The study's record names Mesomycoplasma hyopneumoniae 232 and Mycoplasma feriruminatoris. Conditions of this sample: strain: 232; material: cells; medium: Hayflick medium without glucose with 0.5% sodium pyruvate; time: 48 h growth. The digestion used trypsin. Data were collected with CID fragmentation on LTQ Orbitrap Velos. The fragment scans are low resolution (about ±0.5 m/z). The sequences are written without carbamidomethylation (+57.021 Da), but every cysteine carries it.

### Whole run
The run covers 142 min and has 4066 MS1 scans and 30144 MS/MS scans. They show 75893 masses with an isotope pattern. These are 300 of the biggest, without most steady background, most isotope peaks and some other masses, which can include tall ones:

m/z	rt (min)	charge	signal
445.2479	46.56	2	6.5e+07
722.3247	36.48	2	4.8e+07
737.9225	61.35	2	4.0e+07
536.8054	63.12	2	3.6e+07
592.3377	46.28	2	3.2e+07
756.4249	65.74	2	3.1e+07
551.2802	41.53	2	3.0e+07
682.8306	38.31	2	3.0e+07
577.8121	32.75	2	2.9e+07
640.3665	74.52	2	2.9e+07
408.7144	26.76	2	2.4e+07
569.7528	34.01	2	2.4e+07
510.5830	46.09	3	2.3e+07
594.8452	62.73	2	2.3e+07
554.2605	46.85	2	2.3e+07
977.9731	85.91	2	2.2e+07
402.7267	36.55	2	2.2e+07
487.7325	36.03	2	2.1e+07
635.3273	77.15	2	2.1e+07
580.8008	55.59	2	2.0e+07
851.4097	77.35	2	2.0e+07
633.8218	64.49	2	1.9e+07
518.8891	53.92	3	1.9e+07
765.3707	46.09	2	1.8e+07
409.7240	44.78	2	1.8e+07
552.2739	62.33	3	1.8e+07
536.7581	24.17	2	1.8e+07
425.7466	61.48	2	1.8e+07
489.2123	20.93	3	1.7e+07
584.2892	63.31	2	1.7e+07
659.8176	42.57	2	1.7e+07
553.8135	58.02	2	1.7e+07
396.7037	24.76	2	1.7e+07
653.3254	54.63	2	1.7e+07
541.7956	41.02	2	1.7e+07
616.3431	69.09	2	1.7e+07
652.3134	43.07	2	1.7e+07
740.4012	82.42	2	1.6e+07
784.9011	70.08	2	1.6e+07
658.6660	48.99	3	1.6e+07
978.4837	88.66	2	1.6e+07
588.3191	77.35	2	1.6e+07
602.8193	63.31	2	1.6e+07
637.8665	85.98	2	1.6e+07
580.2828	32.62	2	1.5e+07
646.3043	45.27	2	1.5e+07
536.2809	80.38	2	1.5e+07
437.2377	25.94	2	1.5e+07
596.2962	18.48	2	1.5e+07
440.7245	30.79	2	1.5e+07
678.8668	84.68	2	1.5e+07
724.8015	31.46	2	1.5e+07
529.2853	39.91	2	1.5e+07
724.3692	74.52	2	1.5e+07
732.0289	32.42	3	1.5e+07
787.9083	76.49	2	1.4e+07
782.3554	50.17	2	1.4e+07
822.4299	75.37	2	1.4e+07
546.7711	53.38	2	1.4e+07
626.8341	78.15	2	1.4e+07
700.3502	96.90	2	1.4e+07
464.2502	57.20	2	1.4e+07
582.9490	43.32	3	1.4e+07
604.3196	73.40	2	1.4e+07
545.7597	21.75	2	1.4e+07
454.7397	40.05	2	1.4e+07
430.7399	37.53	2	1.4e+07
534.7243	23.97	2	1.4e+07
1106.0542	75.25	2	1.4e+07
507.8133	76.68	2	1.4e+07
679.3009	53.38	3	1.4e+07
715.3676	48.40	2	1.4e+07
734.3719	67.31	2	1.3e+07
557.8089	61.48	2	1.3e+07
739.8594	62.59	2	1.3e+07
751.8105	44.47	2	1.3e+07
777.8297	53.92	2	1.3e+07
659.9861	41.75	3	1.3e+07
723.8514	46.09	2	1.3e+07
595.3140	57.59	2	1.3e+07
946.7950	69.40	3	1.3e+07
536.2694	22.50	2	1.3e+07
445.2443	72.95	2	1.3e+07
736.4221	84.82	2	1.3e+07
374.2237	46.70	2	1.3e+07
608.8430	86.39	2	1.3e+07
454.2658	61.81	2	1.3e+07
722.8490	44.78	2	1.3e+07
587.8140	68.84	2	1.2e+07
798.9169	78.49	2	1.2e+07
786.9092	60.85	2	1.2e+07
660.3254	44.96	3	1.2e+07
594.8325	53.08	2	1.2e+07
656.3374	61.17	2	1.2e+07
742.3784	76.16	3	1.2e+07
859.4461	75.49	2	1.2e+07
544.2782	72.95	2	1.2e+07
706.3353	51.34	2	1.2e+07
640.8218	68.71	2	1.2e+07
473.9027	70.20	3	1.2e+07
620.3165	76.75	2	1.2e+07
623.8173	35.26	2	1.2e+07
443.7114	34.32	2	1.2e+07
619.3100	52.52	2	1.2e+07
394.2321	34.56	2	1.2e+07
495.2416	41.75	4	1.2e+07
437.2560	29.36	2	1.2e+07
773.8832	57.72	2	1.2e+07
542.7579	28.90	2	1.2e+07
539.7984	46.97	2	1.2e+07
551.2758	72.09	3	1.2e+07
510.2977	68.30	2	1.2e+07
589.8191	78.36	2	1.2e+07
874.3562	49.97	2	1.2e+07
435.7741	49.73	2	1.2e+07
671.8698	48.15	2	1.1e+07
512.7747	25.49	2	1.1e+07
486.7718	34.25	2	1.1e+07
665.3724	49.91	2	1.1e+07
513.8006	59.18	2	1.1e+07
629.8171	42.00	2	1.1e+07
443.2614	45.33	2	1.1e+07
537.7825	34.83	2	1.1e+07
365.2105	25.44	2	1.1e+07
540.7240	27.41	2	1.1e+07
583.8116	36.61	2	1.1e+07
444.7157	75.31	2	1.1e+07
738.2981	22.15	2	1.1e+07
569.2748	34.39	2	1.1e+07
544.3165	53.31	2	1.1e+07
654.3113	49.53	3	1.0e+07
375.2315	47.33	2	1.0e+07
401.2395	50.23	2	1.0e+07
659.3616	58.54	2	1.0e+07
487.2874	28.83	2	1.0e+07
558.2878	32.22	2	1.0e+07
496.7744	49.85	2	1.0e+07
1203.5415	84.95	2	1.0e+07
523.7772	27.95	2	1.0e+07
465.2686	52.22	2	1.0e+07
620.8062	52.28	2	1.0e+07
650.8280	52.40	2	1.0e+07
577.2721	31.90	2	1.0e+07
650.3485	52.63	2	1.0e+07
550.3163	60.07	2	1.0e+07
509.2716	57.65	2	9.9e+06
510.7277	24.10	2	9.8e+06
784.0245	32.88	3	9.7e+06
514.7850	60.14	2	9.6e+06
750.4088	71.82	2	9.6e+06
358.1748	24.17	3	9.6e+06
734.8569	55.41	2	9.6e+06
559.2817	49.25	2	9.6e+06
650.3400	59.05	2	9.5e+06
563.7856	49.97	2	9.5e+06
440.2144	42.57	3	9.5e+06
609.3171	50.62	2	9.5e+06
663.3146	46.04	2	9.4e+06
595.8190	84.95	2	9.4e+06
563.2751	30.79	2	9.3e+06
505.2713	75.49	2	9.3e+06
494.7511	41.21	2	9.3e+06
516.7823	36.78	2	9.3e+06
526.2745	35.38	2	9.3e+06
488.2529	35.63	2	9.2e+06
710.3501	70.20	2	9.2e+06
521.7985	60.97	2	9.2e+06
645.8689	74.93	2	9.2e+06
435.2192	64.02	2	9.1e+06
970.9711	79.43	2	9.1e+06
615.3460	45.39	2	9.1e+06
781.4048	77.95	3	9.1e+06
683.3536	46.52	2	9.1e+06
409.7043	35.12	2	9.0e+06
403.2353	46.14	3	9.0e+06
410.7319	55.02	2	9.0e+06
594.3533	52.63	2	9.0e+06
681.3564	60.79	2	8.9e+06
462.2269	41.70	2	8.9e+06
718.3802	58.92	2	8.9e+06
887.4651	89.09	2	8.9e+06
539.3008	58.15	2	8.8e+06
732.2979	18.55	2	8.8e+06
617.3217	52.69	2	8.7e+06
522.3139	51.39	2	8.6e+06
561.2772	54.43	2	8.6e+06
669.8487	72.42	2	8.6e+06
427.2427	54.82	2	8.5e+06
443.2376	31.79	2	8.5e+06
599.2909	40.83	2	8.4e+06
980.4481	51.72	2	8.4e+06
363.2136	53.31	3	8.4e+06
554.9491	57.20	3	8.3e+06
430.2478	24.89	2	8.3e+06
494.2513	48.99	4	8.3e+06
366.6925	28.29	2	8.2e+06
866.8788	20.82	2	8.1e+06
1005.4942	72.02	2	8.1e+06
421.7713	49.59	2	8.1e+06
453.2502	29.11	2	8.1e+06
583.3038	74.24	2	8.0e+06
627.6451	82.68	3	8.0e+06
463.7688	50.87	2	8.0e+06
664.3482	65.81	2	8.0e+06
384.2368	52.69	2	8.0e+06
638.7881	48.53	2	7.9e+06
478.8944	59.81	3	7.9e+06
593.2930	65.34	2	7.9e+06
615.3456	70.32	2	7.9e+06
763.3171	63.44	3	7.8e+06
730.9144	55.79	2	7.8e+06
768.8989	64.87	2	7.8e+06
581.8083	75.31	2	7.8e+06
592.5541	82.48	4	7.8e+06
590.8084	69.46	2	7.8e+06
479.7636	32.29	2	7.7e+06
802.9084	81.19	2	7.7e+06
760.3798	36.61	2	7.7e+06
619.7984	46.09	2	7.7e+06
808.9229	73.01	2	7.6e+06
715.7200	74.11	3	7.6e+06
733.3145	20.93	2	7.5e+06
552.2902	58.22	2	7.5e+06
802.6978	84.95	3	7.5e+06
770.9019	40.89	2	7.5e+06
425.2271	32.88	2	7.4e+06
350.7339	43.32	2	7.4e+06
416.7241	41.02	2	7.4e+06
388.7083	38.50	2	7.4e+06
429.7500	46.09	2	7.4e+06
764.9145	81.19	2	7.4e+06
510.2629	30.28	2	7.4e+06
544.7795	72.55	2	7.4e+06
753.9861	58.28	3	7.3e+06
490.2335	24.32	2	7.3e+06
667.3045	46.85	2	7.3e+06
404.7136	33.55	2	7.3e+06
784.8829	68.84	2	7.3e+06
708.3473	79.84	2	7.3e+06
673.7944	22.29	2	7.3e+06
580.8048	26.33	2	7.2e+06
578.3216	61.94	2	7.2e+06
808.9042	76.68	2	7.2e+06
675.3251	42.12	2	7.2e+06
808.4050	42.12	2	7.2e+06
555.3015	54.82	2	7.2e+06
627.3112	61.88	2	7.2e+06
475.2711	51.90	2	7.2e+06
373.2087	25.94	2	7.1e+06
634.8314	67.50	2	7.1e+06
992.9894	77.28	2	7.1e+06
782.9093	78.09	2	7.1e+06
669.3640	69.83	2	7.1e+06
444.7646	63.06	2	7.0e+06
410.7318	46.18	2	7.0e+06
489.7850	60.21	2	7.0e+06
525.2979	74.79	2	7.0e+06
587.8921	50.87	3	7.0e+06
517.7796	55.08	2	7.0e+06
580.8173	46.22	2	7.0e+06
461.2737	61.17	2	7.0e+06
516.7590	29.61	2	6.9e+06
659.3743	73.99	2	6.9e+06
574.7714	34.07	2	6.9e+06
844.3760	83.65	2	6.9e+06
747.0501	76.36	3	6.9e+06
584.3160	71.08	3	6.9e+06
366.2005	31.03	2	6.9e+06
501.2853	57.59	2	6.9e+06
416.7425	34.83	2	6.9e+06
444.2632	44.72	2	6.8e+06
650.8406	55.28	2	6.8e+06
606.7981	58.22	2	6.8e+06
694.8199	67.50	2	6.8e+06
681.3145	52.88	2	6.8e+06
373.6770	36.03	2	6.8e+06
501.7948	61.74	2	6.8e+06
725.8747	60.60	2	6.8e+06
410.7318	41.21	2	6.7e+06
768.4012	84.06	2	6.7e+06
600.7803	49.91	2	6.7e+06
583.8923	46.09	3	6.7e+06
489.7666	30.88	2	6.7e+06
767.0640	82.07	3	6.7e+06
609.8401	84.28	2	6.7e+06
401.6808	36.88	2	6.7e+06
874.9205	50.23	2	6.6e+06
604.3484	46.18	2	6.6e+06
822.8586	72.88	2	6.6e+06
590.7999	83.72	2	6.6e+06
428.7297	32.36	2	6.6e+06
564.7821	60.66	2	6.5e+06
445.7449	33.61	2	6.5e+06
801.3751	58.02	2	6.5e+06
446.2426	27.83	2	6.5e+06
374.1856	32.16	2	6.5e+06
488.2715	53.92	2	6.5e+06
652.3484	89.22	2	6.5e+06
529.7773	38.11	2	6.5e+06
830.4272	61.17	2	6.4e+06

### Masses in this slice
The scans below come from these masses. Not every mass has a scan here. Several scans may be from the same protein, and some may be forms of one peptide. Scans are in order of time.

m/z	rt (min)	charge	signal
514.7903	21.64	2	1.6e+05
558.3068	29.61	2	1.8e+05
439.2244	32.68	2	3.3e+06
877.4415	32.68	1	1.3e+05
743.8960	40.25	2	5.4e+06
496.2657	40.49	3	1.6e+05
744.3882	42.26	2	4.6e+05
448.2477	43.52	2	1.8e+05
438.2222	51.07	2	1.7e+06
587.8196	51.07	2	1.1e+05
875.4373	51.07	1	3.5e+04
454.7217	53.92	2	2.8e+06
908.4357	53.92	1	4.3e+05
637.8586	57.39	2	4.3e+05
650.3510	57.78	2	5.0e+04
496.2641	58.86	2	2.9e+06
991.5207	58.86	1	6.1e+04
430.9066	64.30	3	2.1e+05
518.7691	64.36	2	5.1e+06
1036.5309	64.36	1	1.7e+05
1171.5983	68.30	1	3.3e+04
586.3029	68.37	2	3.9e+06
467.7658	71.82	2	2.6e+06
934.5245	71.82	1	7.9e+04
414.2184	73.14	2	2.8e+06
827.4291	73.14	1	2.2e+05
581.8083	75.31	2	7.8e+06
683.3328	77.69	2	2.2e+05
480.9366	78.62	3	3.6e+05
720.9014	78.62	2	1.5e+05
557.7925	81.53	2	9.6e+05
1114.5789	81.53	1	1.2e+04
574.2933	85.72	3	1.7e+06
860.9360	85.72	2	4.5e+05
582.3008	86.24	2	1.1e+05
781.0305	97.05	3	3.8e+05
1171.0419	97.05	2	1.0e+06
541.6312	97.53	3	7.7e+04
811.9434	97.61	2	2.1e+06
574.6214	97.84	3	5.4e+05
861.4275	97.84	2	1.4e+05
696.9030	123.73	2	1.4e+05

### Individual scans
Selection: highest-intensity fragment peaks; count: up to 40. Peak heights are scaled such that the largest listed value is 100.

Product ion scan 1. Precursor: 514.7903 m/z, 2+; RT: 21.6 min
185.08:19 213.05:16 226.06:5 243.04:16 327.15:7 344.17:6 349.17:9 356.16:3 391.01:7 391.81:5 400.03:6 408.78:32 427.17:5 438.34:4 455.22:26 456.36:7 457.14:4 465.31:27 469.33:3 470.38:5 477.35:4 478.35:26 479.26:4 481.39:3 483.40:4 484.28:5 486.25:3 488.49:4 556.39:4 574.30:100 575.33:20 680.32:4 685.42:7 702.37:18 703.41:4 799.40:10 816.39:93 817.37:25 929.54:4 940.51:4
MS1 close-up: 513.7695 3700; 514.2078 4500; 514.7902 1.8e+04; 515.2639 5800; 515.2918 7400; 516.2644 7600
Explained peaks: 349.17: y3 | 477.35: y4 | 574.30: y5 | 702.37: y6 | 816.39: y7 | 408.78: y7²⁺ | 929.54: y8 | 465.31: y8²⁺ | 213.05: b2 | 327.15: b3 | 455.22: b4 | 680.32: b6 | 556.39: y5-H2O | 799.40: y7-NH3 | 438.34: b4-NH3 | 185.08: a2 | 456.36: b4+i | 575.33: y5+i | 703.41: y6+i | 817.37: y7+i
Best candidate: VLNQPQTTK, almost certain

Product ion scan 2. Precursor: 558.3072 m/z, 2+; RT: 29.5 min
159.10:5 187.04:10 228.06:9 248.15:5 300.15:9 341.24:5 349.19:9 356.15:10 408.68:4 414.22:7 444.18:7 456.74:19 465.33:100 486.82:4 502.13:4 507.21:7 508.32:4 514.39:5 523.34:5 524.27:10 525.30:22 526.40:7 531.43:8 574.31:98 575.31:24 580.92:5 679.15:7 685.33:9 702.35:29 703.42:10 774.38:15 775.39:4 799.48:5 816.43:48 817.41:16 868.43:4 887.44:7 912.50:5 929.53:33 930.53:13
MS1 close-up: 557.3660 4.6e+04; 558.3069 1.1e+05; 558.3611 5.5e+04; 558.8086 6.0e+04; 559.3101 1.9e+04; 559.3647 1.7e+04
Relative to scan 1, the neutral mass is about 87.03 Da heavier. The peaks in common include that scan's y3, y5, y6, y7, y7²⁺, y8 and y8²⁺. Moved by the same mass: that scan's b2 to 300.15 (b3 here), b3 to 414.22 (b4 here).
Explained peaks: 248.15: y2 | 349.19: y3 | 574.31: y5 | 702.35: y6 | 816.43: y7 | 408.68: y7²⁺ | 929.53: y8 | 465.33: y8²⁺ | 187.04: b2 | 300.15: b3 | 414.22: b4 | 868.43: b8 | 685.33: y6-NH3 | 799.48: y7-NH3 | 912.50: y8-NH3 | 524.27: b5-H2O | 525.30: b5-NH3 | 159.10: a2 | 526.40: b5-NH3+i | 575.31: y5+i | 703.42: y6+i | 817.41: y7+i | 930.53: y8+i
Best candidate: SVLNQPQTTK, almost certain

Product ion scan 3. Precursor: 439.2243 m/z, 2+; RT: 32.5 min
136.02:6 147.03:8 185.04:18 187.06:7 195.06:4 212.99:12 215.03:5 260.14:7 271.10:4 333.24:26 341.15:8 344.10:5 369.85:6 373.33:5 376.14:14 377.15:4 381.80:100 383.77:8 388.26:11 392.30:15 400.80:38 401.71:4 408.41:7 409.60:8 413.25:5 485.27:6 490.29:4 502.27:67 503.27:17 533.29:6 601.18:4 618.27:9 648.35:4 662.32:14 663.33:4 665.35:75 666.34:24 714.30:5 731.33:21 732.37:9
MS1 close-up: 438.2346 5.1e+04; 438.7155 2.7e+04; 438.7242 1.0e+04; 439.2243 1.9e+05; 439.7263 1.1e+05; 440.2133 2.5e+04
Explained peaks: 147.03: y1 | 260.14: y2 | 388.26: y3 | 502.27: y4 | 665.35: y5 | 333.24: y5²⁺ | 381.80: y6²⁺ | 212.99: b2 | 376.14: b3 | 490.29: b4 | 618.27: b5 | 731.33: b6 | 485.27: y4-NH3 | 648.35: y5-NH3 | 195.06: b2-H2O | 601.18: b5-NH3 | 714.30: b6-NH3 | 185.04: a2 | 136.02: Imm-Y | 377.15: b3+i | 503.27: y4+i | 666.34: y5+i | 732.37: b6+i
Best candidate: DPYNQIK, almost certain

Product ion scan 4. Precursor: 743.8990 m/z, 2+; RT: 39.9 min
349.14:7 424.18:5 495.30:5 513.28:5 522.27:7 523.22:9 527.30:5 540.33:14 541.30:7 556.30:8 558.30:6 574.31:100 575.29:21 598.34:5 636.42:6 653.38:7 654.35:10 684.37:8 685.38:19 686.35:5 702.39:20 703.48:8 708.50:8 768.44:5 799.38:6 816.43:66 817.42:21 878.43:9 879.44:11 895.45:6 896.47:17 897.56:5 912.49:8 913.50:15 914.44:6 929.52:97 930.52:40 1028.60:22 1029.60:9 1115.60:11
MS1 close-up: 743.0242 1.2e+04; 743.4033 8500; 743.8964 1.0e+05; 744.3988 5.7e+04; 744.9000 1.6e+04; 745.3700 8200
Explained peaks: 349.14: y3 | 574.31: y5 | 702.39: y6 | 816.43: y7 | 929.52: y8 | 1028.60: y9 | 1115.60: y10 | 558.30: b6 | 913.50: b9 | 556.30: y5-H2O | 684.37: y6-H2O | 685.38: y6-NH3 | 799.38: y7-NH3 | 912.49: y8-NH3 | 540.33: b6-H2O | 653.38: b7-H2O | 654.35: b7-NH3 | 768.44: b8-NH3 | 895.45: b9-H2O | 896.47: b9-NH3 | 575.29: y5+i | 686.35: y6-NH3+i | 703.48: y6+i | 817.42: y7+i | 897.56: b9-NH3+i | 914.44: b9+i | 930.52: y8+i | 1029.60: y9+i
Best candidate: IGSNSVLNQPQTTK, about even or LGSNSVLNQPQTTK, about even
The I/L forms fit the peaks equally well.

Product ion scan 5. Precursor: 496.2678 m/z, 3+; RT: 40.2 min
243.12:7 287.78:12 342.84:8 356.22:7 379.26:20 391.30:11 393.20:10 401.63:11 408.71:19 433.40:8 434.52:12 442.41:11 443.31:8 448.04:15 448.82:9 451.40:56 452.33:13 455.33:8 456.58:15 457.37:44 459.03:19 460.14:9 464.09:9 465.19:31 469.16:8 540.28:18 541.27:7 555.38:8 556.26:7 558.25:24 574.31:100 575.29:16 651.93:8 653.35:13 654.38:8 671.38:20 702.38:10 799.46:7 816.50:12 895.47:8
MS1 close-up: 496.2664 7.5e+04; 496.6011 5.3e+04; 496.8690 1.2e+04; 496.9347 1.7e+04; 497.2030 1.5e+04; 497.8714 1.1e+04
Explained peaks: 574.31: y5 | 287.78: y5²⁺ | 702.38: y6 | 816.50: y7 | 408.71: y7²⁺ | 465.19: y8²⁺ | 558.25: b6 | 671.38: b7 | 393.20: b8²⁺ | 457.37: b9²⁺ | 799.46: y7-NH3 | 540.28: b6-H2O | 653.35: b7-H2O | 895.47: b9-H2O | 575.29: y5+i
Best candidate: IGSNSVLNQPQTTK, about even or LGSNSVLNQPQTTK, about even
The I/L forms fit the peaks equally well.

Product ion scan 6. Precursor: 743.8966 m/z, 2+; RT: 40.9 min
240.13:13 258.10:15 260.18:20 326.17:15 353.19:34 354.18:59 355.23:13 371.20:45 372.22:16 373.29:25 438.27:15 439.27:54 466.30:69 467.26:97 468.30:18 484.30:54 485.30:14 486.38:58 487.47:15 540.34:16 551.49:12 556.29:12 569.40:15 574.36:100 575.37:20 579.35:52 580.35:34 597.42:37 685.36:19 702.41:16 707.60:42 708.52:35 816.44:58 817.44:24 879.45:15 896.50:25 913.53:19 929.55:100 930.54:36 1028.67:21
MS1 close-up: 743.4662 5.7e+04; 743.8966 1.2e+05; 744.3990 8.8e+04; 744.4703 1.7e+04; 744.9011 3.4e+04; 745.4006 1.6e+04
Explained peaks: 574.36: y5 | 702.41: y6 | 816.44: y7 | 929.55: y8 | 1028.67: y9 | 258.10: b3 | 372.22: b4 | 913.53: b9 | 556.29: y5-H2O | 685.36: y6-NH3 | 240.13: b3-H2O | 354.18: b4-H2O | 540.34: b6-H2O | 896.50: b9-NH3 | 575.37: y5+i | 817.44: y7+i | 930.54: y8+i
Best candidate: IGSNSVLNQPQTTK, about even or LGSNSVLNQPQTTK, about even
The I/L forms fit the peaks equally well.

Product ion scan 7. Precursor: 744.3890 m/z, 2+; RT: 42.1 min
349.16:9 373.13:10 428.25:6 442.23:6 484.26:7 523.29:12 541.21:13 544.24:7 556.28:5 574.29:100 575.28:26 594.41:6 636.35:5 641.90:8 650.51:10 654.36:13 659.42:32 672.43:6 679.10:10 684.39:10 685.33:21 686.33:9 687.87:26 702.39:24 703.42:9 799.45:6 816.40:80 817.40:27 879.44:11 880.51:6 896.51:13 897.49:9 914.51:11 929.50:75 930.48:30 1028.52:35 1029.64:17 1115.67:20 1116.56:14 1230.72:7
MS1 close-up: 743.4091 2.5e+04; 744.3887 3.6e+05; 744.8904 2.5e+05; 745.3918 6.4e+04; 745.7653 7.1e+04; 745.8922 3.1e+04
Explained peaks: 349.16: y3 | 574.29: y5 | 702.39: y6 | 816.40: y7 | 929.50: y8 | 1028.52: y9 | 1115.67: y10 | 1230.72: y11 | 659.42: y12²⁺ | 687.87: y13²⁺ | 373.13: b4 | 672.43: b7 | 914.51: b9 | 556.28: y5-H2O | 684.39: y6-H2O | 685.33: y6-NH3 | 799.45: y7-NH3 | 650.51: y12-H2O²⁺ | 442.23: b5-H2O | 541.21: b6-H2O | 654.36: b7-H2O | 896.51: b9-H2O | 575.28: y5+i | 686.33: y6-NH3+i | 703.42: y6+i | 817.40: y7+i | 897.49: b9-H2O+i | 930.48: y8+i | 1029.64: y9+i | 1116.56: y10+i
Best candidate: IGSN(+0.98)SVLNQPQTTK, about even or LGSN(+0.98)SVLNQPQTTK, about even
The I/L forms fit the peaks equally well.

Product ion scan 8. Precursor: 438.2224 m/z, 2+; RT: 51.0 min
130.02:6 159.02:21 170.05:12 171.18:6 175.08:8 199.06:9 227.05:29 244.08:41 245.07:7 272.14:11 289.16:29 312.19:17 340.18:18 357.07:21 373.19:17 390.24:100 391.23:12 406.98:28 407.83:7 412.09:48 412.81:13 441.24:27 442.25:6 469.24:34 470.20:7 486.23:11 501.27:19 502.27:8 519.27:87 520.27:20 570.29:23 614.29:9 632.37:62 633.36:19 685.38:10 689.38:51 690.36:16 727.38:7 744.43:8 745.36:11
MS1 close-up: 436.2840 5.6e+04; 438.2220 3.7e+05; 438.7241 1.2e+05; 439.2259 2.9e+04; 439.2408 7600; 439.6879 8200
Explained peaks: 175.08: y1 | 289.16: y2 | 390.24: y3 | 519.27: y4 | 632.37: y5 | 689.38: y6 | 244.08: b2 | 357.07: b3 | 486.23: b4 | 272.14: y2-NH3 | 373.19: y3-NH3 | 501.27: y4-H2O | 391.23: y3+i | 520.27: y4+i | 633.36: y5+i | 690.36: y6+i
Best candidate: WGLETNR, almost certain

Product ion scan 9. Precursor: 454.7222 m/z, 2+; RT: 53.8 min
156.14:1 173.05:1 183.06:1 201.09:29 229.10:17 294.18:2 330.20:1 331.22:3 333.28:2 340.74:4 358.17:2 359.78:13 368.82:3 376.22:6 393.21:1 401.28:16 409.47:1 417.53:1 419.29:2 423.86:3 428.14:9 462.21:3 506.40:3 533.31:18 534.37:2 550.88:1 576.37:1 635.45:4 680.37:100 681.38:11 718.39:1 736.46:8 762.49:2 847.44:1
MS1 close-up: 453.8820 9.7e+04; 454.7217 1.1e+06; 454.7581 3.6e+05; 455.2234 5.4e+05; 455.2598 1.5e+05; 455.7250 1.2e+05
Explained peaks: 462.21: y4 | 533.31: y5 | 680.37: y6 | 340.74: y6²⁺ | 229.10: b2 | 376.22: b3 | 358.17: b3-H2O | 201.09: a2 | 534.37: y5+i | 681.38: y6+i
Best candidate: DIFAEADK, almost certain

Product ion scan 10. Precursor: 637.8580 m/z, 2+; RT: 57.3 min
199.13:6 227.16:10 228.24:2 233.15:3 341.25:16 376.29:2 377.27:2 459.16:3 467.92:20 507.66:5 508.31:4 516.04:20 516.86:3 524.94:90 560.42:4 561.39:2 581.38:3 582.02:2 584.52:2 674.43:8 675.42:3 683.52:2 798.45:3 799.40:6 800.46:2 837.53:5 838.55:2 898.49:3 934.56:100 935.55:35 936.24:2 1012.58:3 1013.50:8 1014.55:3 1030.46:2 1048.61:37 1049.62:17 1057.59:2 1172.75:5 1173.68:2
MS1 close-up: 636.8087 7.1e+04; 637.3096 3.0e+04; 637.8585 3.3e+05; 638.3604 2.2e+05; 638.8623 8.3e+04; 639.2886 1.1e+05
Explained peaks: 560.42: y5 | 674.43: y6 | 837.53: y7 | 934.56: y8 | 467.92: y8²⁺ | 1048.61: y9 | 524.94: y9²⁺ | 581.38: y10²⁺ | 227.16: b2 | 341.25: b3 | 1057.59: b9 | 516.04: y9-H2O²⁺ | 798.45: b7-H2O | 799.40: b7-NH3 | 199.13: a2 | 561.39: y5+i | 675.42: y6+i | 800.46: b7-NH3+i | 838.55: y7+i | 935.55: y8+i | 1049.62: y9+i
Best candidate: ILNPYNTQLAK, almost certain

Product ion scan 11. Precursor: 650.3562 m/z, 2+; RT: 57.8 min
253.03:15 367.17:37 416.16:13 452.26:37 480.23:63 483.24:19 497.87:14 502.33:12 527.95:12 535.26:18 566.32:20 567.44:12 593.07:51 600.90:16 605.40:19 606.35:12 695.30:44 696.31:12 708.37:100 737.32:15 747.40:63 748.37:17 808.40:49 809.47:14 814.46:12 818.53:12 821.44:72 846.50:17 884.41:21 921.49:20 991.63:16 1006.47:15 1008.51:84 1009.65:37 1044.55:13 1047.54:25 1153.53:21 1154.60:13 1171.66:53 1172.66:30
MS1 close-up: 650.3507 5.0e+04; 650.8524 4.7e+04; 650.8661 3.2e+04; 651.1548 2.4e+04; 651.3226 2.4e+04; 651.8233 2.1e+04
Explained peaks: 452.26: y4 | 566.32: y5 | 695.30: y6 | 808.40: y7 | 921.49: y8 | 1008.51: y9 | 1171.66: y10 | 605.40: b5 | 1006.47: b9 | 1153.53: b10 | 696.31: y6+i | 809.47: y7+i | 1009.65: y9+i | 1172.66: y10+i
Best candidate: KYSLIENSAFK, highly likely

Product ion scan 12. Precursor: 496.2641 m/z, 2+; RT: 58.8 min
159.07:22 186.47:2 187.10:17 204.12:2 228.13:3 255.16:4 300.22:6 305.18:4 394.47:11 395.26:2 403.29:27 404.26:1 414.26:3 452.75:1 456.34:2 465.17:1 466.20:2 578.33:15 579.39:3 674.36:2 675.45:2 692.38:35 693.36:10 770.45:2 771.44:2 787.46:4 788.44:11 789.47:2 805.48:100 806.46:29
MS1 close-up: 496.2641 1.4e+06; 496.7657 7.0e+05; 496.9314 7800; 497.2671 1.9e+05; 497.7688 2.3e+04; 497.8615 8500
Explained peaks: 204.12: y2 | 305.18: y3 | 578.33: y5 | 692.38: y6 | 805.48: y7 | 403.29: y7²⁺ | 187.10: b2 | 300.22: b3 | 414.26: b4 | 788.44: b7 | 674.36: y6-H2O | 787.46: y7-H2O | 394.47: y7-H2O²⁺ | 770.45: b7-H2O | 771.44: b7-NH3 | 579.39: y5+i | 693.36: y6+i | 789.47: b7+i | 806.46: y7+i
Best candidate: SVLNSWTGK, almost certain

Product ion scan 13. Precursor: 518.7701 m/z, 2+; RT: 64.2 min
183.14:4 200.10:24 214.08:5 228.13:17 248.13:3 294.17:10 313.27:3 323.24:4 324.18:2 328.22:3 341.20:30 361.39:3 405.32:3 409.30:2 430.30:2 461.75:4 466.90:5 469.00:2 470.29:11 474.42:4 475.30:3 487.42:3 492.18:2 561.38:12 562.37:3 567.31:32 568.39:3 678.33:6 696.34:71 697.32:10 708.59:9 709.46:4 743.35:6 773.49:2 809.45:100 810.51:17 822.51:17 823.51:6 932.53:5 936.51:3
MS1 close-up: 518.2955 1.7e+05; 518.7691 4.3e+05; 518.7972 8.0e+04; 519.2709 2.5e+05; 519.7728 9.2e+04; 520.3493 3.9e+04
Explained peaks: 294.17: y2 | 409.30: y3 | 567.31: y5 | 696.34: y6 | 809.45: y7 | 405.32: y7²⁺ | 461.75: y8²⁺ | 228.13: b2 | 341.20: b3 | 470.29: b4 | 743.35: b7 | 492.18: y4-H2O | 678.33: y6-H2O | 323.24: b3-H2O | 200.10: a2 | 313.27: a3 | 568.39: y5+i | 697.32: y6+i | 810.51: y7+i
Best candidate: NLLEGTDFK, almost certain

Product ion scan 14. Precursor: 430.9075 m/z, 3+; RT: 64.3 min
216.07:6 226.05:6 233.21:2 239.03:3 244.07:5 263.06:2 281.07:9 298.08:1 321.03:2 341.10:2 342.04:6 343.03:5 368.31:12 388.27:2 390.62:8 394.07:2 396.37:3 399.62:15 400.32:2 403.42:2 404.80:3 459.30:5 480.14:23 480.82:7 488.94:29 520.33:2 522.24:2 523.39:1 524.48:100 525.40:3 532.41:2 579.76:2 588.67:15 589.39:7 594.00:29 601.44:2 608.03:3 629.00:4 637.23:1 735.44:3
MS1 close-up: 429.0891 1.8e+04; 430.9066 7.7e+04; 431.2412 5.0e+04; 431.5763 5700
Explained peaks: 459.30: y4 | 735.44: y6 | 368.31: y6²⁺ | 488.94: y8²⁺ | 524.48: y9²⁺ | 588.67: y10²⁺ | 244.07: b2 | 226.05: b2-H2O | 216.07: a2 | 480.14: y8-H2O²⁺ or y8-NH3²⁺
Best candidate: NEAQIFEALKK, almost certain

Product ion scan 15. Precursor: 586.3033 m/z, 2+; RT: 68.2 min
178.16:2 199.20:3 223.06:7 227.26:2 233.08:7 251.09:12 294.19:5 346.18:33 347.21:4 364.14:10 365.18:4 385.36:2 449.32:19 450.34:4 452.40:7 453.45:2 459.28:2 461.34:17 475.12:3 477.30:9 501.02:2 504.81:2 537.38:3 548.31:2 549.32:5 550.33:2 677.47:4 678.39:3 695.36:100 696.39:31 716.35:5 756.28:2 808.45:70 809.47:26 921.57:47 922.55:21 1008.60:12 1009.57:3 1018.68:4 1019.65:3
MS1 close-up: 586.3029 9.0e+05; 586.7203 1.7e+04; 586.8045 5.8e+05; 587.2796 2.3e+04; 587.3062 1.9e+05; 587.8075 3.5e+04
Relative to scan 11, the neutral mass is about 128.11 Da lighter. Shared peaks include scan 11's y6, y7, y8 and y9. Moved by the same mass: that scan's b5 to 477.30 (b4 here).
Explained peaks: 294.19: y2 | 695.36: y6 | 808.45: y7 | 921.57: y8 | 461.34: y8²⁺ | 1008.60: y9 | 504.81: y9²⁺ | 251.09: b2 | 364.14: b3 | 477.30: b4 | 548.31: y5-H2O | 549.32: y5-NH3 | 677.47: y6-H2O | 233.08: b2-H2O | 346.18: b3-H2O | 459.28: b4-H2O | 223.06: a2 | 449.32: a4 | 550.33: y5-NH3+i | 696.39: y6+i | 809.47: y7+i | 922.55: y8+i | 1009.57: y9+i
Best candidate: YSLIENSAFK, almost certain

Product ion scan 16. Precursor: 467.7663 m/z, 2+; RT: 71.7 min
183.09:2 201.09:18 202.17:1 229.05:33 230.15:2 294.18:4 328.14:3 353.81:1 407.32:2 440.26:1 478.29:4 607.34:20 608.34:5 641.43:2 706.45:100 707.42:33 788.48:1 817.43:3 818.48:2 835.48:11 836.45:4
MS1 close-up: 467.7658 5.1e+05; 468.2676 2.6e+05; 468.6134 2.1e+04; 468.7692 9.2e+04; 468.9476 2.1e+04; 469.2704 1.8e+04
Explained peaks: 294.18: y2 | 407.32: y3 | 478.29: y4 | 607.34: y5 | 706.45: y6 | 835.48: y7 | 229.05: b2 | 328.14: b3 | 641.43: b6 | 788.48: b7 | 817.43: y7-H2O | 201.09: a2 | 608.34: y5+i | 707.42: y6+i | 836.45: y7+i
Best candidate: VEVEALFK, almost certain

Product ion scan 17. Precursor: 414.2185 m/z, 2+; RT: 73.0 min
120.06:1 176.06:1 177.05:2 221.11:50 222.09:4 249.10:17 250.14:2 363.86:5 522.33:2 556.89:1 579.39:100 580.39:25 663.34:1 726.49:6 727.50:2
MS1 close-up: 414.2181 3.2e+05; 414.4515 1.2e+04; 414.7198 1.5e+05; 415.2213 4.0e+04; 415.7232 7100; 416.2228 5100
Explained peaks: 579.39: y5 | 726.49: y6 | 363.86: y6²⁺ | 249.10: b2 | 663.34: b6-H2O | 221.11: a2 | 580.39: y5+i | 727.50: y6+i
Best candidate: TFGDFLK, almost certain

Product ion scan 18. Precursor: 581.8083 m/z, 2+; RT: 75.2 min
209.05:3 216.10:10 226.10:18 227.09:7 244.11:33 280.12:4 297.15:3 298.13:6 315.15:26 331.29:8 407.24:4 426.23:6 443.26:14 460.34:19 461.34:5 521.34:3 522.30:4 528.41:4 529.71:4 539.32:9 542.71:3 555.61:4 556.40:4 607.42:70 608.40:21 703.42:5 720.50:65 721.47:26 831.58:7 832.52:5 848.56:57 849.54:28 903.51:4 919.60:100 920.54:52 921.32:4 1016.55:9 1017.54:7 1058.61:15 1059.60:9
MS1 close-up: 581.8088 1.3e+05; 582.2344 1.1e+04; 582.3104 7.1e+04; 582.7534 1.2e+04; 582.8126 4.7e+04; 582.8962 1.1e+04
Relative to scan 14, the neutral mass is about 128.10 Da lighter. Recurring here: scan 14's b2. Moved by the same mass: scan 14's y4 to 331.29 (y3 here), y6 to 607.42 (y5 here).
Explained peaks: 331.29: y3 | 460.34: y4 | 607.42: y5 | 720.50: y6 | 848.56: y7 | 919.60: y8 | 244.11: b2 | 315.15: b3 | 443.26: b4 | 903.51: b8 | 1016.55: b9 | 831.58: y7-NH3 | 226.10: b2-H2O | 297.15: b3-H2O | 298.13: b3-NH3 | 426.23: b4-NH3 | 539.32: b5-NH3 | 216.10: a2 | 528.41: a5 | 461.34: y4+i | 608.40: y5+i | 721.47: y6+i | 849.54: y7+i | 920.54: y8+i | 1017.54: b9+i
Best candidate: NEAQIFEALK, almost certain

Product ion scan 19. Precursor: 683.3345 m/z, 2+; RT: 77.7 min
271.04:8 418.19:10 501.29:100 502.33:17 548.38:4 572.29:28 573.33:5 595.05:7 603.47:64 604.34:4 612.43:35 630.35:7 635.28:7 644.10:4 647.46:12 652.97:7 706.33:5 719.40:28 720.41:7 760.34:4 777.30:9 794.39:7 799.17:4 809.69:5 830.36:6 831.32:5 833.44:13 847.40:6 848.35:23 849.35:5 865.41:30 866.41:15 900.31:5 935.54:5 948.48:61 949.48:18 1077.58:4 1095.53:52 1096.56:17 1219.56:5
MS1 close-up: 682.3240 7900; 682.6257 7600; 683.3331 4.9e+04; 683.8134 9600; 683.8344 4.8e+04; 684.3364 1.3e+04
Explained peaks: 501.29: y4 | 572.29: y5 | 719.40: y6 | 833.44: y7 | 948.48: y8 | 1095.53: y9 | 548.38: y9²⁺ | 612.43: y10²⁺ | 271.04: b3 | 418.19: b4 | 794.39: b7 | 865.41: b8 | 1219.56: b11 | 1077.58: y9-H2O | 630.35: b6-NH3 | 777.30: b7-NH3 | 847.40: b8-H2O | 848.35: b8-NH3 | 502.33: y4+i | 573.33: y5+i | 720.41: y6+i | 849.35: b8-NH3+i | 866.41: b8+i | 949.48: y8+i | 1096.56: y9+i
Best candidate: AAQFN(+0.98)NFAPWAK, highly likely

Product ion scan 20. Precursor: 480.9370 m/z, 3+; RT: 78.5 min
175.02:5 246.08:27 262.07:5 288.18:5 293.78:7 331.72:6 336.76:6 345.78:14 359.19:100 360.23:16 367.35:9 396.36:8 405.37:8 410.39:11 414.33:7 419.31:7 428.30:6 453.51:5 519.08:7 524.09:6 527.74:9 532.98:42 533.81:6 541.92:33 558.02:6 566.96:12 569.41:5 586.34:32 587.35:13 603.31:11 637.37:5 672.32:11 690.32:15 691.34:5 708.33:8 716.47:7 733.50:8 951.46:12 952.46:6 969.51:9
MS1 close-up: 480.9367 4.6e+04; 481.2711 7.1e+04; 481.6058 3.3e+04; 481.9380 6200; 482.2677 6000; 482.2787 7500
Explained peaks: 175.02: y1 | 246.08: y2 | 359.19: y3 | 586.34: y5 | 293.78: y5²⁺ | 733.50: y6 | 367.35: y6²⁺ | 708.33: b6 | 428.30: b7²⁺ | 969.51: b8 | 541.92: b9²⁺ | 716.47: y6-NH3 | 603.31: b5-H2O | 690.32: b6-H2O | 345.78: b6-H2O²⁺ | 419.31: b7-H2O²⁺ | 951.46: b8-H2O | 532.98: b9-H2O²⁺ | 360.23: y3+i | 587.35: y5+i
Best candidate: EIHQLSFNILAR, almost certain

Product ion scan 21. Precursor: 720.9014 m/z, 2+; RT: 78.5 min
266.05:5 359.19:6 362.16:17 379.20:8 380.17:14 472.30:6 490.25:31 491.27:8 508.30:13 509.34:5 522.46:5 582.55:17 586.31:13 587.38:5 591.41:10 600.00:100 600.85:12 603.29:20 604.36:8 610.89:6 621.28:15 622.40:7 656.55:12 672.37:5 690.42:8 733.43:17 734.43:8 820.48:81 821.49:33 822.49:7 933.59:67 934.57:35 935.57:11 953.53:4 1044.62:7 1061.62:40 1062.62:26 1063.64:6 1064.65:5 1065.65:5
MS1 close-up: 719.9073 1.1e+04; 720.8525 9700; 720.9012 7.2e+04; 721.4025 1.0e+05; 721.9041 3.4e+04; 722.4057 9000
Same neutral mass as scan 20, in a different charge state and at about the same time. Recurring here: scan 20's y3, y5 and y6.
Explained peaks: 359.19: y3 | 472.30: y4 | 586.31: y5 | 733.43: y6 | 820.48: y7 | 933.59: y8 | 1061.62: y9 | 600.00: y10²⁺ | 656.55: y11²⁺ | 380.17: b3 | 508.30: b4 | 621.28: b5 | 1044.62: y9-NH3 | 522.46: y9-H2O²⁺ | 362.16: b3-H2O | 490.25: b4-H2O | 603.29: b5-H2O | 690.42: b6-H2O | 509.34: b4+i | 587.38: y5+i | 622.40: b5+i | 734.43: y6+i | 821.49: y7+i | 934.57: y8+i | 1062.62: y9+i
Best candidate: EIHQLSFNILAR, almost certain

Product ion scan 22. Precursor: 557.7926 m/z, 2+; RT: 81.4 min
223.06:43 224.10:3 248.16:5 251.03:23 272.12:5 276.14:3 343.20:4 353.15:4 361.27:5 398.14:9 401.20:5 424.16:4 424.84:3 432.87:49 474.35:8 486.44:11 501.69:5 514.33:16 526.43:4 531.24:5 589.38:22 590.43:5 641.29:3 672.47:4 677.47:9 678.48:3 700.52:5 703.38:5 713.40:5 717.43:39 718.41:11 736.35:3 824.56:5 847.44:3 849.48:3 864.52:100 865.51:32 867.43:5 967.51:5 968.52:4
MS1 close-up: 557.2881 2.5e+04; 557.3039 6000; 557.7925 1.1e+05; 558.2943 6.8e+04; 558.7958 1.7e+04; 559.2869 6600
Explained peaks: 248.16: y2 | 361.27: y3 | 474.35: y4 | 589.38: y5 | 717.43: y6 | 864.52: y7 | 432.87: y7²⁺ | 514.33: y8²⁺ | 251.03: b2 | 398.14: b3 | 641.29: b5 | 867.43: b7 | 968.52: b8 | 343.20: y3-H2O | 847.44: y7-NH3 | 736.35: b6-H2O | 849.48: b7-H2O | 223.06: a2 | 590.43: y5+i | 718.41: y6+i | 865.51: y7+i
Best candidate: SYFQDLLTK, almost certain

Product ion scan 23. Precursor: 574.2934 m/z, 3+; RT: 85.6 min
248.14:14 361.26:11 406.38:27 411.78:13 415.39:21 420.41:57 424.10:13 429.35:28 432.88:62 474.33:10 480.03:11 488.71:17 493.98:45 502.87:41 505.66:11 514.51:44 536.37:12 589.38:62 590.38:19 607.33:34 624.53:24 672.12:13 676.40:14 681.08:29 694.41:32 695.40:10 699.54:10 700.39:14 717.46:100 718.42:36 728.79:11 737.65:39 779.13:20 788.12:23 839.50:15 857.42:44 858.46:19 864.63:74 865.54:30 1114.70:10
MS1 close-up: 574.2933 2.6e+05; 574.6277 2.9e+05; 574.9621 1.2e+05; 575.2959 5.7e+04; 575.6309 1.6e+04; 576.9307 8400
Relative to scan 22, the neutral mass is about 606.29 Da heavier. The peaks in common include that scan's y2, y3, y4, y5, y6, y7, y7²⁺ and y8²⁺. Moved by the same mass: scan 22's b2 to 857.42 (b8 here).
Explained peaks: 248.14: y2 | 361.26: y3 | 474.33: y4 | 589.38: y5 | 717.46: y6 | 864.63: y7 | 432.88: y7²⁺ | 514.51: y8²⁺ | 1114.70: y9 | 536.37: b5 | 607.33: b6 | 694.41: b7 | 857.42: b8 | 429.35: b8²⁺ | 502.87: b9²⁺ | 624.53: b11²⁺ | 681.08: b12²⁺ | 737.65: b13²⁺ | 788.12: b14²⁺ | 700.39: y6-NH3 | 676.40: b7-H2O | 420.41: b8-H2O²⁺ | 493.98: b9-H2O²⁺ | 779.13: b14-H2O²⁺ | 590.38: y5+i | 695.40: b7+i | 718.42: y6+i | 858.46: b8+i | 865.54: y7+i
Best candidate: NGHQVASYFQDLLTK, almost certain

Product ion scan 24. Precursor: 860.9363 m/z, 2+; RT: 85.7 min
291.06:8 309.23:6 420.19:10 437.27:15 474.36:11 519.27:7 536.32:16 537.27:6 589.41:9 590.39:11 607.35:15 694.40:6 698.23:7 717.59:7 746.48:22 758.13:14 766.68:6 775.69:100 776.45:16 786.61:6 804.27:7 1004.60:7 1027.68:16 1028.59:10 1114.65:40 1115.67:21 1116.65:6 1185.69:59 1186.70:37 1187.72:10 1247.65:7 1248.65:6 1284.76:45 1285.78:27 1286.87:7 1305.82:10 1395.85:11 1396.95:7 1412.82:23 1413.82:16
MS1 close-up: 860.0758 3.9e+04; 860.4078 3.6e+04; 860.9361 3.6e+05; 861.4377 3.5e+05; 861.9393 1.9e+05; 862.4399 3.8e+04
The same neutral mass as scan 23, at another charge and at about the same time. The peaks in common include that scan's b5, b6, b7, y4, y5, y6 and y9.
Explained peaks: 474.36: y4 | 589.41: y5 | 717.59: y6 | 1027.68: y8 | 1114.65: y9 | 1185.69: y10 | 1284.76: y11 | 1412.82: y12 | 775.69: y13²⁺ | 804.27: y14²⁺ | 309.23: b3 | 437.27: b4 | 536.32: b5 | 607.35: b6 | 694.40: b7 | 1004.60: b9 | 1247.65: b11 | 1395.85: y12-NH3 | 766.68: y13-H2O²⁺ | 291.06: b3-H2O | 420.19: b4-NH3 | 519.27: b5-NH3 | 590.39: b6-NH3 | 537.27: b5+i | 1028.59: y8+i | 1115.67: y9+i | 1186.70: y10+i | 1248.65: b11+i | 1285.78: y11+i | 1396.95: y12-NH3+i | 1413.82: y12+i
Best candidate: NGHQVASYFQDLLTK, almost certain

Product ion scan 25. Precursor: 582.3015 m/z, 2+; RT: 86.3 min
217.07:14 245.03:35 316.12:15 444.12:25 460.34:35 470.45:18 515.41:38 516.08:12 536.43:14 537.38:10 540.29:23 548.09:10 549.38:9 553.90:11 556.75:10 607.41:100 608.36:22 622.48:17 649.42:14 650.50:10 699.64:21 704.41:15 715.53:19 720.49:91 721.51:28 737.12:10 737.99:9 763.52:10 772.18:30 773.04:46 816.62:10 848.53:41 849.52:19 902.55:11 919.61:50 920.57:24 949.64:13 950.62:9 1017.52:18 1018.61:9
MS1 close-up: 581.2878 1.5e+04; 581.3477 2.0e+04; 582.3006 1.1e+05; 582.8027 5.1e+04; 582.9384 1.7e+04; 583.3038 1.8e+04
Relative to scan 18, the neutral mass is about 0.99 Da heavier. Shared peaks include scan 18's y4, y5, y6, y7 and y8.
Explained peaks: 460.34: y4 | 607.41: y5 | 720.49: y6 | 848.53: y7 | 919.61: y8 | 245.03: b2 | 316.12: b3 | 444.12: b4 | 704.41: b6 | 1017.52: b9 | 902.55: y8-NH3 | 540.29: b5-NH3 | 217.07: a2 | 608.36: y5+i | 721.51: y6+i | 849.52: y7+i | 920.57: y8+i | 1018.61: b9+i
Best candidate: N(+0.98)EAQIFEALK, highly likely

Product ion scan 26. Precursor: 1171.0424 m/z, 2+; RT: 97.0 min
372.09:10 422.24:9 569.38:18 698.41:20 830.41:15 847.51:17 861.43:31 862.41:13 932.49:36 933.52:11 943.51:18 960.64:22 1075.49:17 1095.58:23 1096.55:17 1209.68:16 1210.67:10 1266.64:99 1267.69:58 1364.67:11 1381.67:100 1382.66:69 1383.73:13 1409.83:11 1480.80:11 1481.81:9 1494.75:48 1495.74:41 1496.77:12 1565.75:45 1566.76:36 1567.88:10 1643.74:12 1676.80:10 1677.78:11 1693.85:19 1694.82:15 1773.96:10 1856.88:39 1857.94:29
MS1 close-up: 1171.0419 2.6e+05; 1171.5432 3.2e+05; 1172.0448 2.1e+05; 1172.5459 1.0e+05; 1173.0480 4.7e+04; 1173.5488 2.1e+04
Explained peaks: 422.24: y4 | 569.38: y5 | 698.41: y6 | 861.43: y7 | 932.49: y8 | 1095.58: y9 | 1209.68: y10 | 1266.64: y11 | 1381.67: y12 | 1494.75: y13 | 1565.75: y14 | 1693.85: y15 | 1856.88: y16 | 372.09: b3 | 847.51: b7 | 960.64: b8 | 1075.49: b9 | 1409.83: b12 | 1480.80: b13 | 1643.74: b14 | 1364.67: y12-NH3 | 1676.80: y15-NH3 | 830.41: b7-NH3 | 943.51: b8-NH3 | 862.41: y7+i | 933.52: y8+i | 1096.55: y9+i | 1210.67: y10+i | 1267.69: y11+i | 1382.66: y12+i | 1481.81: b13+i | 1495.74: y13+i | 1566.76: y14+i | 1677.78: y15-NH3+i | 1694.82: y15+i | 1857.94: y16+i
Best candidate: NQEIYQALDGNYAYEFGAFK, almost certain

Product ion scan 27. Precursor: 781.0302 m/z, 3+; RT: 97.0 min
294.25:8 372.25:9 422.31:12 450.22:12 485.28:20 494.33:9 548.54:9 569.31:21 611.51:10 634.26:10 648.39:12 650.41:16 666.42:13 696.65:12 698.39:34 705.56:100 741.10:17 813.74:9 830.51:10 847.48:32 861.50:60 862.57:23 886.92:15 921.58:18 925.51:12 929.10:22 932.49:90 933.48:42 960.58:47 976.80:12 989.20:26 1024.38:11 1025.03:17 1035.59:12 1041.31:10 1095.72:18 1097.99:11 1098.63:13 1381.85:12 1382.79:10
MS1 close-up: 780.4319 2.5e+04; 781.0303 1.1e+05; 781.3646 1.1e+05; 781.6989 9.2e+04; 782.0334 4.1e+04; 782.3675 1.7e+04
The same neutral mass as scan 26, in a different charge state and at about the same time. The peaks in common include scan 26's b3, y4, y5, y6, y7, y8 and y9.
Explained peaks: 294.25: y2 | 422.31: y4 | 569.31: y5 | 698.39: y6 | 861.50: y7 | 932.49: y8 | 1095.72: y9 | 548.54: y9²⁺ | 634.26: y11²⁺ | 929.10: y16²⁺ | 372.25: b3 | 485.28: b4 | 648.39: b5 | 705.56: b12²⁺ | 741.10: b13²⁺ | 886.92: b15²⁺ | 989.20: b17²⁺ | 1024.38: b18²⁺ | 1097.99: b19²⁺ | 830.51: b7-NH3 | 696.65: b12-H2O²⁺ | 847.48: b7 or y15²⁺ | 960.58: b8 or b16²⁺ | 862.57: y7+i | 933.48: y8+i
Best candidate: NQEIYQALDGNYAYEFGAFK, almost certain

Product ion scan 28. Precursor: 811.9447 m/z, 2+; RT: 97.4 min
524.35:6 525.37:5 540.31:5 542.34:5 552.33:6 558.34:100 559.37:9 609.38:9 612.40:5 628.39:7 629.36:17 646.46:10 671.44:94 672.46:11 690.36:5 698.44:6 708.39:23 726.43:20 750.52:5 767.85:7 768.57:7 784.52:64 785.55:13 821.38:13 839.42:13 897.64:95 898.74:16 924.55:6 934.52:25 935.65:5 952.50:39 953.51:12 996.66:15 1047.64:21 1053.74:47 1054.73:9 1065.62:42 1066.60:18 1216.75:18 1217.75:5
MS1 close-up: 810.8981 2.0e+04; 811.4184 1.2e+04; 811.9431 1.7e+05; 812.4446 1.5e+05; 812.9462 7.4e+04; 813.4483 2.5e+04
Explained peaks: 558.34: y5 | 671.44: y6 | 784.52: y7 | 897.64: y8 | 996.66: y9 | 1053.74: y10 | 1216.75: y11 | 768.57: y14²⁺ | 726.43: b7 | 839.42: b8 | 952.50: b9 | 1065.62: b10 | 540.31: y5-H2O | 552.33: b5-H2O | 708.39: b7-H2O | 821.38: b8-H2O | 934.52: b9-H2O | 1047.64: b10-H2O | 542.34: a5 | 698.44: a7 | 924.55: a9 | 559.37: y5+i | 672.46: y6+i | 785.55: y7+i | 898.74: y8+i | 935.65: b9-H2O+i | 953.51: b9+i | 1054.73: y10+i | 1066.60: b10+i | 1217.75: y11+i
Best candidate: SDGFYGVLLLPQSVK, almost certain

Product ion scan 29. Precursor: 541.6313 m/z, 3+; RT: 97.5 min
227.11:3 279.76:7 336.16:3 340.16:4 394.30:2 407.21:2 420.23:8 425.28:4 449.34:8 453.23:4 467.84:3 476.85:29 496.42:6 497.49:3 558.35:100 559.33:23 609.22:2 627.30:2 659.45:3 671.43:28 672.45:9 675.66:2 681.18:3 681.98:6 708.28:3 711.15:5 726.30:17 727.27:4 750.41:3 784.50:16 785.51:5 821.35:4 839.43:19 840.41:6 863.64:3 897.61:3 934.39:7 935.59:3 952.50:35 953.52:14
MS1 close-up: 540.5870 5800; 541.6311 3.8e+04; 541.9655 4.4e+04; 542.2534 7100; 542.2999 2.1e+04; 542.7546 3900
Same neutral mass as scan 28, in a different charge state and at about the same time. Recurring here: that scan's b7, b8, b9, y5, y6, y7 and y8.
Explained peaks: 558.35: y5 | 279.76: y5²⁺ | 671.43: y6 | 784.50: y7 | 897.61: y8 | 449.34: y8²⁺ | 711.15: y13²⁺ | 407.21: b4 | 627.30: b6 | 726.30: b7 | 839.43: b8 | 420.23: b8²⁺ | 952.50: b9 | 476.85: b9²⁺ | 708.28: b7-H2O | 821.35: b8-H2O | 467.84: b9-H2O²⁺ | 559.33: y5+i | 672.45: y6+i | 727.27: b7+i | 785.51: y7+i | 840.41: b8+i | 953.52: b9+i
Best candidate: SDGFYGVLLLPQSVK, almost certain

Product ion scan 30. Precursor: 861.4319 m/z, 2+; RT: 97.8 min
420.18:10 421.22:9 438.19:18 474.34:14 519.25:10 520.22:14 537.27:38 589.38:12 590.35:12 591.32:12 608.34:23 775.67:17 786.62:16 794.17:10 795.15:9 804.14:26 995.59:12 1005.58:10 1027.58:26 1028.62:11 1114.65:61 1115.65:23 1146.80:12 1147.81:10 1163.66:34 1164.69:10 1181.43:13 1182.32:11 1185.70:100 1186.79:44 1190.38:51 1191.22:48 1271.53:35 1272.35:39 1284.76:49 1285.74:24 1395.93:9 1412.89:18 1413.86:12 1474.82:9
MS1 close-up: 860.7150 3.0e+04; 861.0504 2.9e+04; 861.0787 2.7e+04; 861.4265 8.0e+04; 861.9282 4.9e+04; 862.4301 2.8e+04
Relative to scan 23, this peptide measures about 0.99 Da heavier. Shared peaks include scan 23's y4, y5 and y9.
Explained peaks: 474.34: y4 | 589.38: y5 | 1027.58: y8 | 1114.65: y9 | 1185.70: y10 | 1284.76: y11 | 1412.89: y12 | 775.67: y13²⁺ | 804.14: y14²⁺ | 438.19: b4 | 537.27: b5 | 608.34: b6 | 1005.58: b9 | 1474.82: b13 | 420.18: b4-H2O | 519.25: b5-H2O | 520.22: b5-NH3 | 590.35: b6-H2O | 1028.62: y8+i | 1115.65: y9+i | 1186.79: y10+i | 1285.74: y11+i | 1413.86: y12+i
Best candidate: N(+0.98)GHQVASYFQDLLTK, highly likely or NGHQ(+0.98)VASYFQDLLTK, less likely
Positional isomers that this scan does not fully resolve.

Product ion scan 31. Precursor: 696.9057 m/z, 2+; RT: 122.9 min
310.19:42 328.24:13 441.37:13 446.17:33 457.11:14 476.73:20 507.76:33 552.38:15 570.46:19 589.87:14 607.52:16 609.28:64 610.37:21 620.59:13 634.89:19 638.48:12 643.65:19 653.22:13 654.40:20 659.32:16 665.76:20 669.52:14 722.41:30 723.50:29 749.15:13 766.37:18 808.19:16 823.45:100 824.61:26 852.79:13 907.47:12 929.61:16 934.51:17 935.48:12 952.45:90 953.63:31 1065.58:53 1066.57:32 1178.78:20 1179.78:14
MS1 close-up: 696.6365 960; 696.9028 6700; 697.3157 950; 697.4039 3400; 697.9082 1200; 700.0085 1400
Explained peaks: 446.17: y4 | 609.28: y5 | 722.41: y6 | 823.45: y7 | 952.45: y8 | 476.73: y8²⁺ | 1065.58: y9 | 1178.78: y10 | 589.87: y10²⁺ | 328.24: b3 | 441.37: b4 | 570.46: b5 | 934.51: y8-H2O | 310.19: b3-H2O | 552.38: b5-H2O | 766.37: b7-H2O | 929.61: b8-H2O | 610.37: y5+i | 824.61: y7+i | 953.63: y8+i | 1066.57: y9+i | 1179.78: y10+i
Best candidate: LTILETLYDLAK, almost certain

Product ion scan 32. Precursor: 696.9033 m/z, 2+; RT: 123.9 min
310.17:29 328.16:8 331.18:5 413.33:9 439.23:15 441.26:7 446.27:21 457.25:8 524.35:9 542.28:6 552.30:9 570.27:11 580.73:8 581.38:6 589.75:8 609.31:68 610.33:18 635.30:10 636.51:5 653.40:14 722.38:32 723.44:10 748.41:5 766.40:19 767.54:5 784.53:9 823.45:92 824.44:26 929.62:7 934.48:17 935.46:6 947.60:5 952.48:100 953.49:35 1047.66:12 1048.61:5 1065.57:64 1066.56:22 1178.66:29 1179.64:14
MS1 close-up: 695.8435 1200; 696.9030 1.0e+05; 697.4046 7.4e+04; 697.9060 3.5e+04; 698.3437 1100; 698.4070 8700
The same precursor as scan 31. Recurring here: that scan's y4, y5, y6, y7, y8, y9, y10 and y10²⁺.
Explained peaks: 331.18: y3 | 446.27: y4 | 609.31: y5 | 722.38: y6 | 823.45: y7 | 952.48: y8 | 1065.57: y9 | 1178.66: y10 | 589.75: y10²⁺ | 328.16: b3 | 441.26: b4 | 570.27: b5 | 784.53: b7 | 947.60: b8 | 934.48: y8-H2O | 1047.66: y9-H2O | 524.35: y9-H2O²⁺ | 580.73: y10-H2O²⁺ | 310.17: b3-H2O | 552.30: b5-H2O | 653.40: b6-H2O | 766.40: b7-H2O | 929.62: b8-H2O | 413.33: a4 | 542.28: a5 | 610.33: y5+i | 723.44: y6+i | 767.54: b7-H2O+i | 824.44: y7+i | 953.49: y8+i | 1066.56: y9+i | 1179.64: y10+i
Best candidate: LTILETLYDLAK, almost certain

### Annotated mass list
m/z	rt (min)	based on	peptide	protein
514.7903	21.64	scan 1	VLNQPQTTK	P97
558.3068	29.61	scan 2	SVLNQPQTTK	P97
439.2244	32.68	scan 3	DPYNQIK	P97
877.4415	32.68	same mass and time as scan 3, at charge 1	DPYNQIK	P97
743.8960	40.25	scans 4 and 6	IGSNSVLNQPQTTK (I or L uncertain)	P97
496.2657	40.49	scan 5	IGSNSVLNQPQTTK (I or L uncertain)	P97
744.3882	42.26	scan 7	IGSN(+0.98)SVLNQPQTTK (I or L uncertain)	P97
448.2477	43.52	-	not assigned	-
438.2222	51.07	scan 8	WGLETNR	P97
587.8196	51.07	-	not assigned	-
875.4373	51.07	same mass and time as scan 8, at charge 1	WGLETNR	P97
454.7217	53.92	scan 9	DIFAEADK	P97
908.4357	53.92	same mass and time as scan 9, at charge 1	DIFAEADK	P97
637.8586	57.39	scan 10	ILNPYNTQLAK	P97
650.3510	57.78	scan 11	KYSLIENSAFK	P97
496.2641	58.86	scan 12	SVLNSWTGK	P97
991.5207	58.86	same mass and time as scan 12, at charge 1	SVLNSWTGK	P97
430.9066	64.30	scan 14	NEAQIFEALKK	P97
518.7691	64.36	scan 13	NLLEGTDFK	P97
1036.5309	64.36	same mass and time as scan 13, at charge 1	NLLEGTDFK	P97
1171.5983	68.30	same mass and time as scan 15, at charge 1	YSLIENSAFK	P97
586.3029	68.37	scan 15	YSLIENSAFK	P97
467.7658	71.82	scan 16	VEVEALFK	P97
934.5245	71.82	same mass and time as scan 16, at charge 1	VEVEALFK	P97
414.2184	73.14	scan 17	TFGDFLK	P97
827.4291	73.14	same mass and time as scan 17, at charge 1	TFGDFLK	P97
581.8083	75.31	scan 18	NEAQIFEALK	P97
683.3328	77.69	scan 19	AAQFN(+0.98)NFAPWAK	P97
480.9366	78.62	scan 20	EIHQLSFNILAR	P97
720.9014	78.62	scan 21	EIHQLSFNILAR	P97
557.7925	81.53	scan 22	SYFQDLLTK	P97
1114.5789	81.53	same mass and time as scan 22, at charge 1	SYFQDLLTK	P97
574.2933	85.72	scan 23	NGHQVASYFQDLLTK	P97
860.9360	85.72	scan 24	NGHQVASYFQDLLTK	P97
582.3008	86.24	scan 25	N(+0.98)EAQIFEALK	P97
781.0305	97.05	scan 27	NQEIYQALDGNYAYEFGAFK	P97
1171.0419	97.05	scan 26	NQEIYQALDGNYAYEFGAFK	P97
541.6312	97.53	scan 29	SDGFYGVLLLPQSVK	P97
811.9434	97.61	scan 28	SDGFYGVLLLPQSVK	P97
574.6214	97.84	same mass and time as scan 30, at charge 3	N(+0.98)GHQVASYFQDLLTK (site uncertain)	P97
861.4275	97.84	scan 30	N(+0.98)GHQVASYFQDLLTK (site uncertain)	P97
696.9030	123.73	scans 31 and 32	LTILETLYDLAK	P97

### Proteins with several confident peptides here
- Scans 1, 2, 3, 4, 5, 6, 7, 8, 9, 10, 11, 12, 13, 14, 15, 16, 17, 18, 19, 20, 21, 22, 23, 24, 25, 26, 27, 28, 29, 30, 31 and 32: 22 peptides of Protein p97 cilium adhesin (P97, Q601L9, Mesomycoplasma hyopneumoniae). These scans cover residues 499-517, 521-549, 570-583, 598-612, 615-626, 628-634, 647-654, 664-682, 688-702, 709-729, 736-751 and 757-768 of its 1108 residues.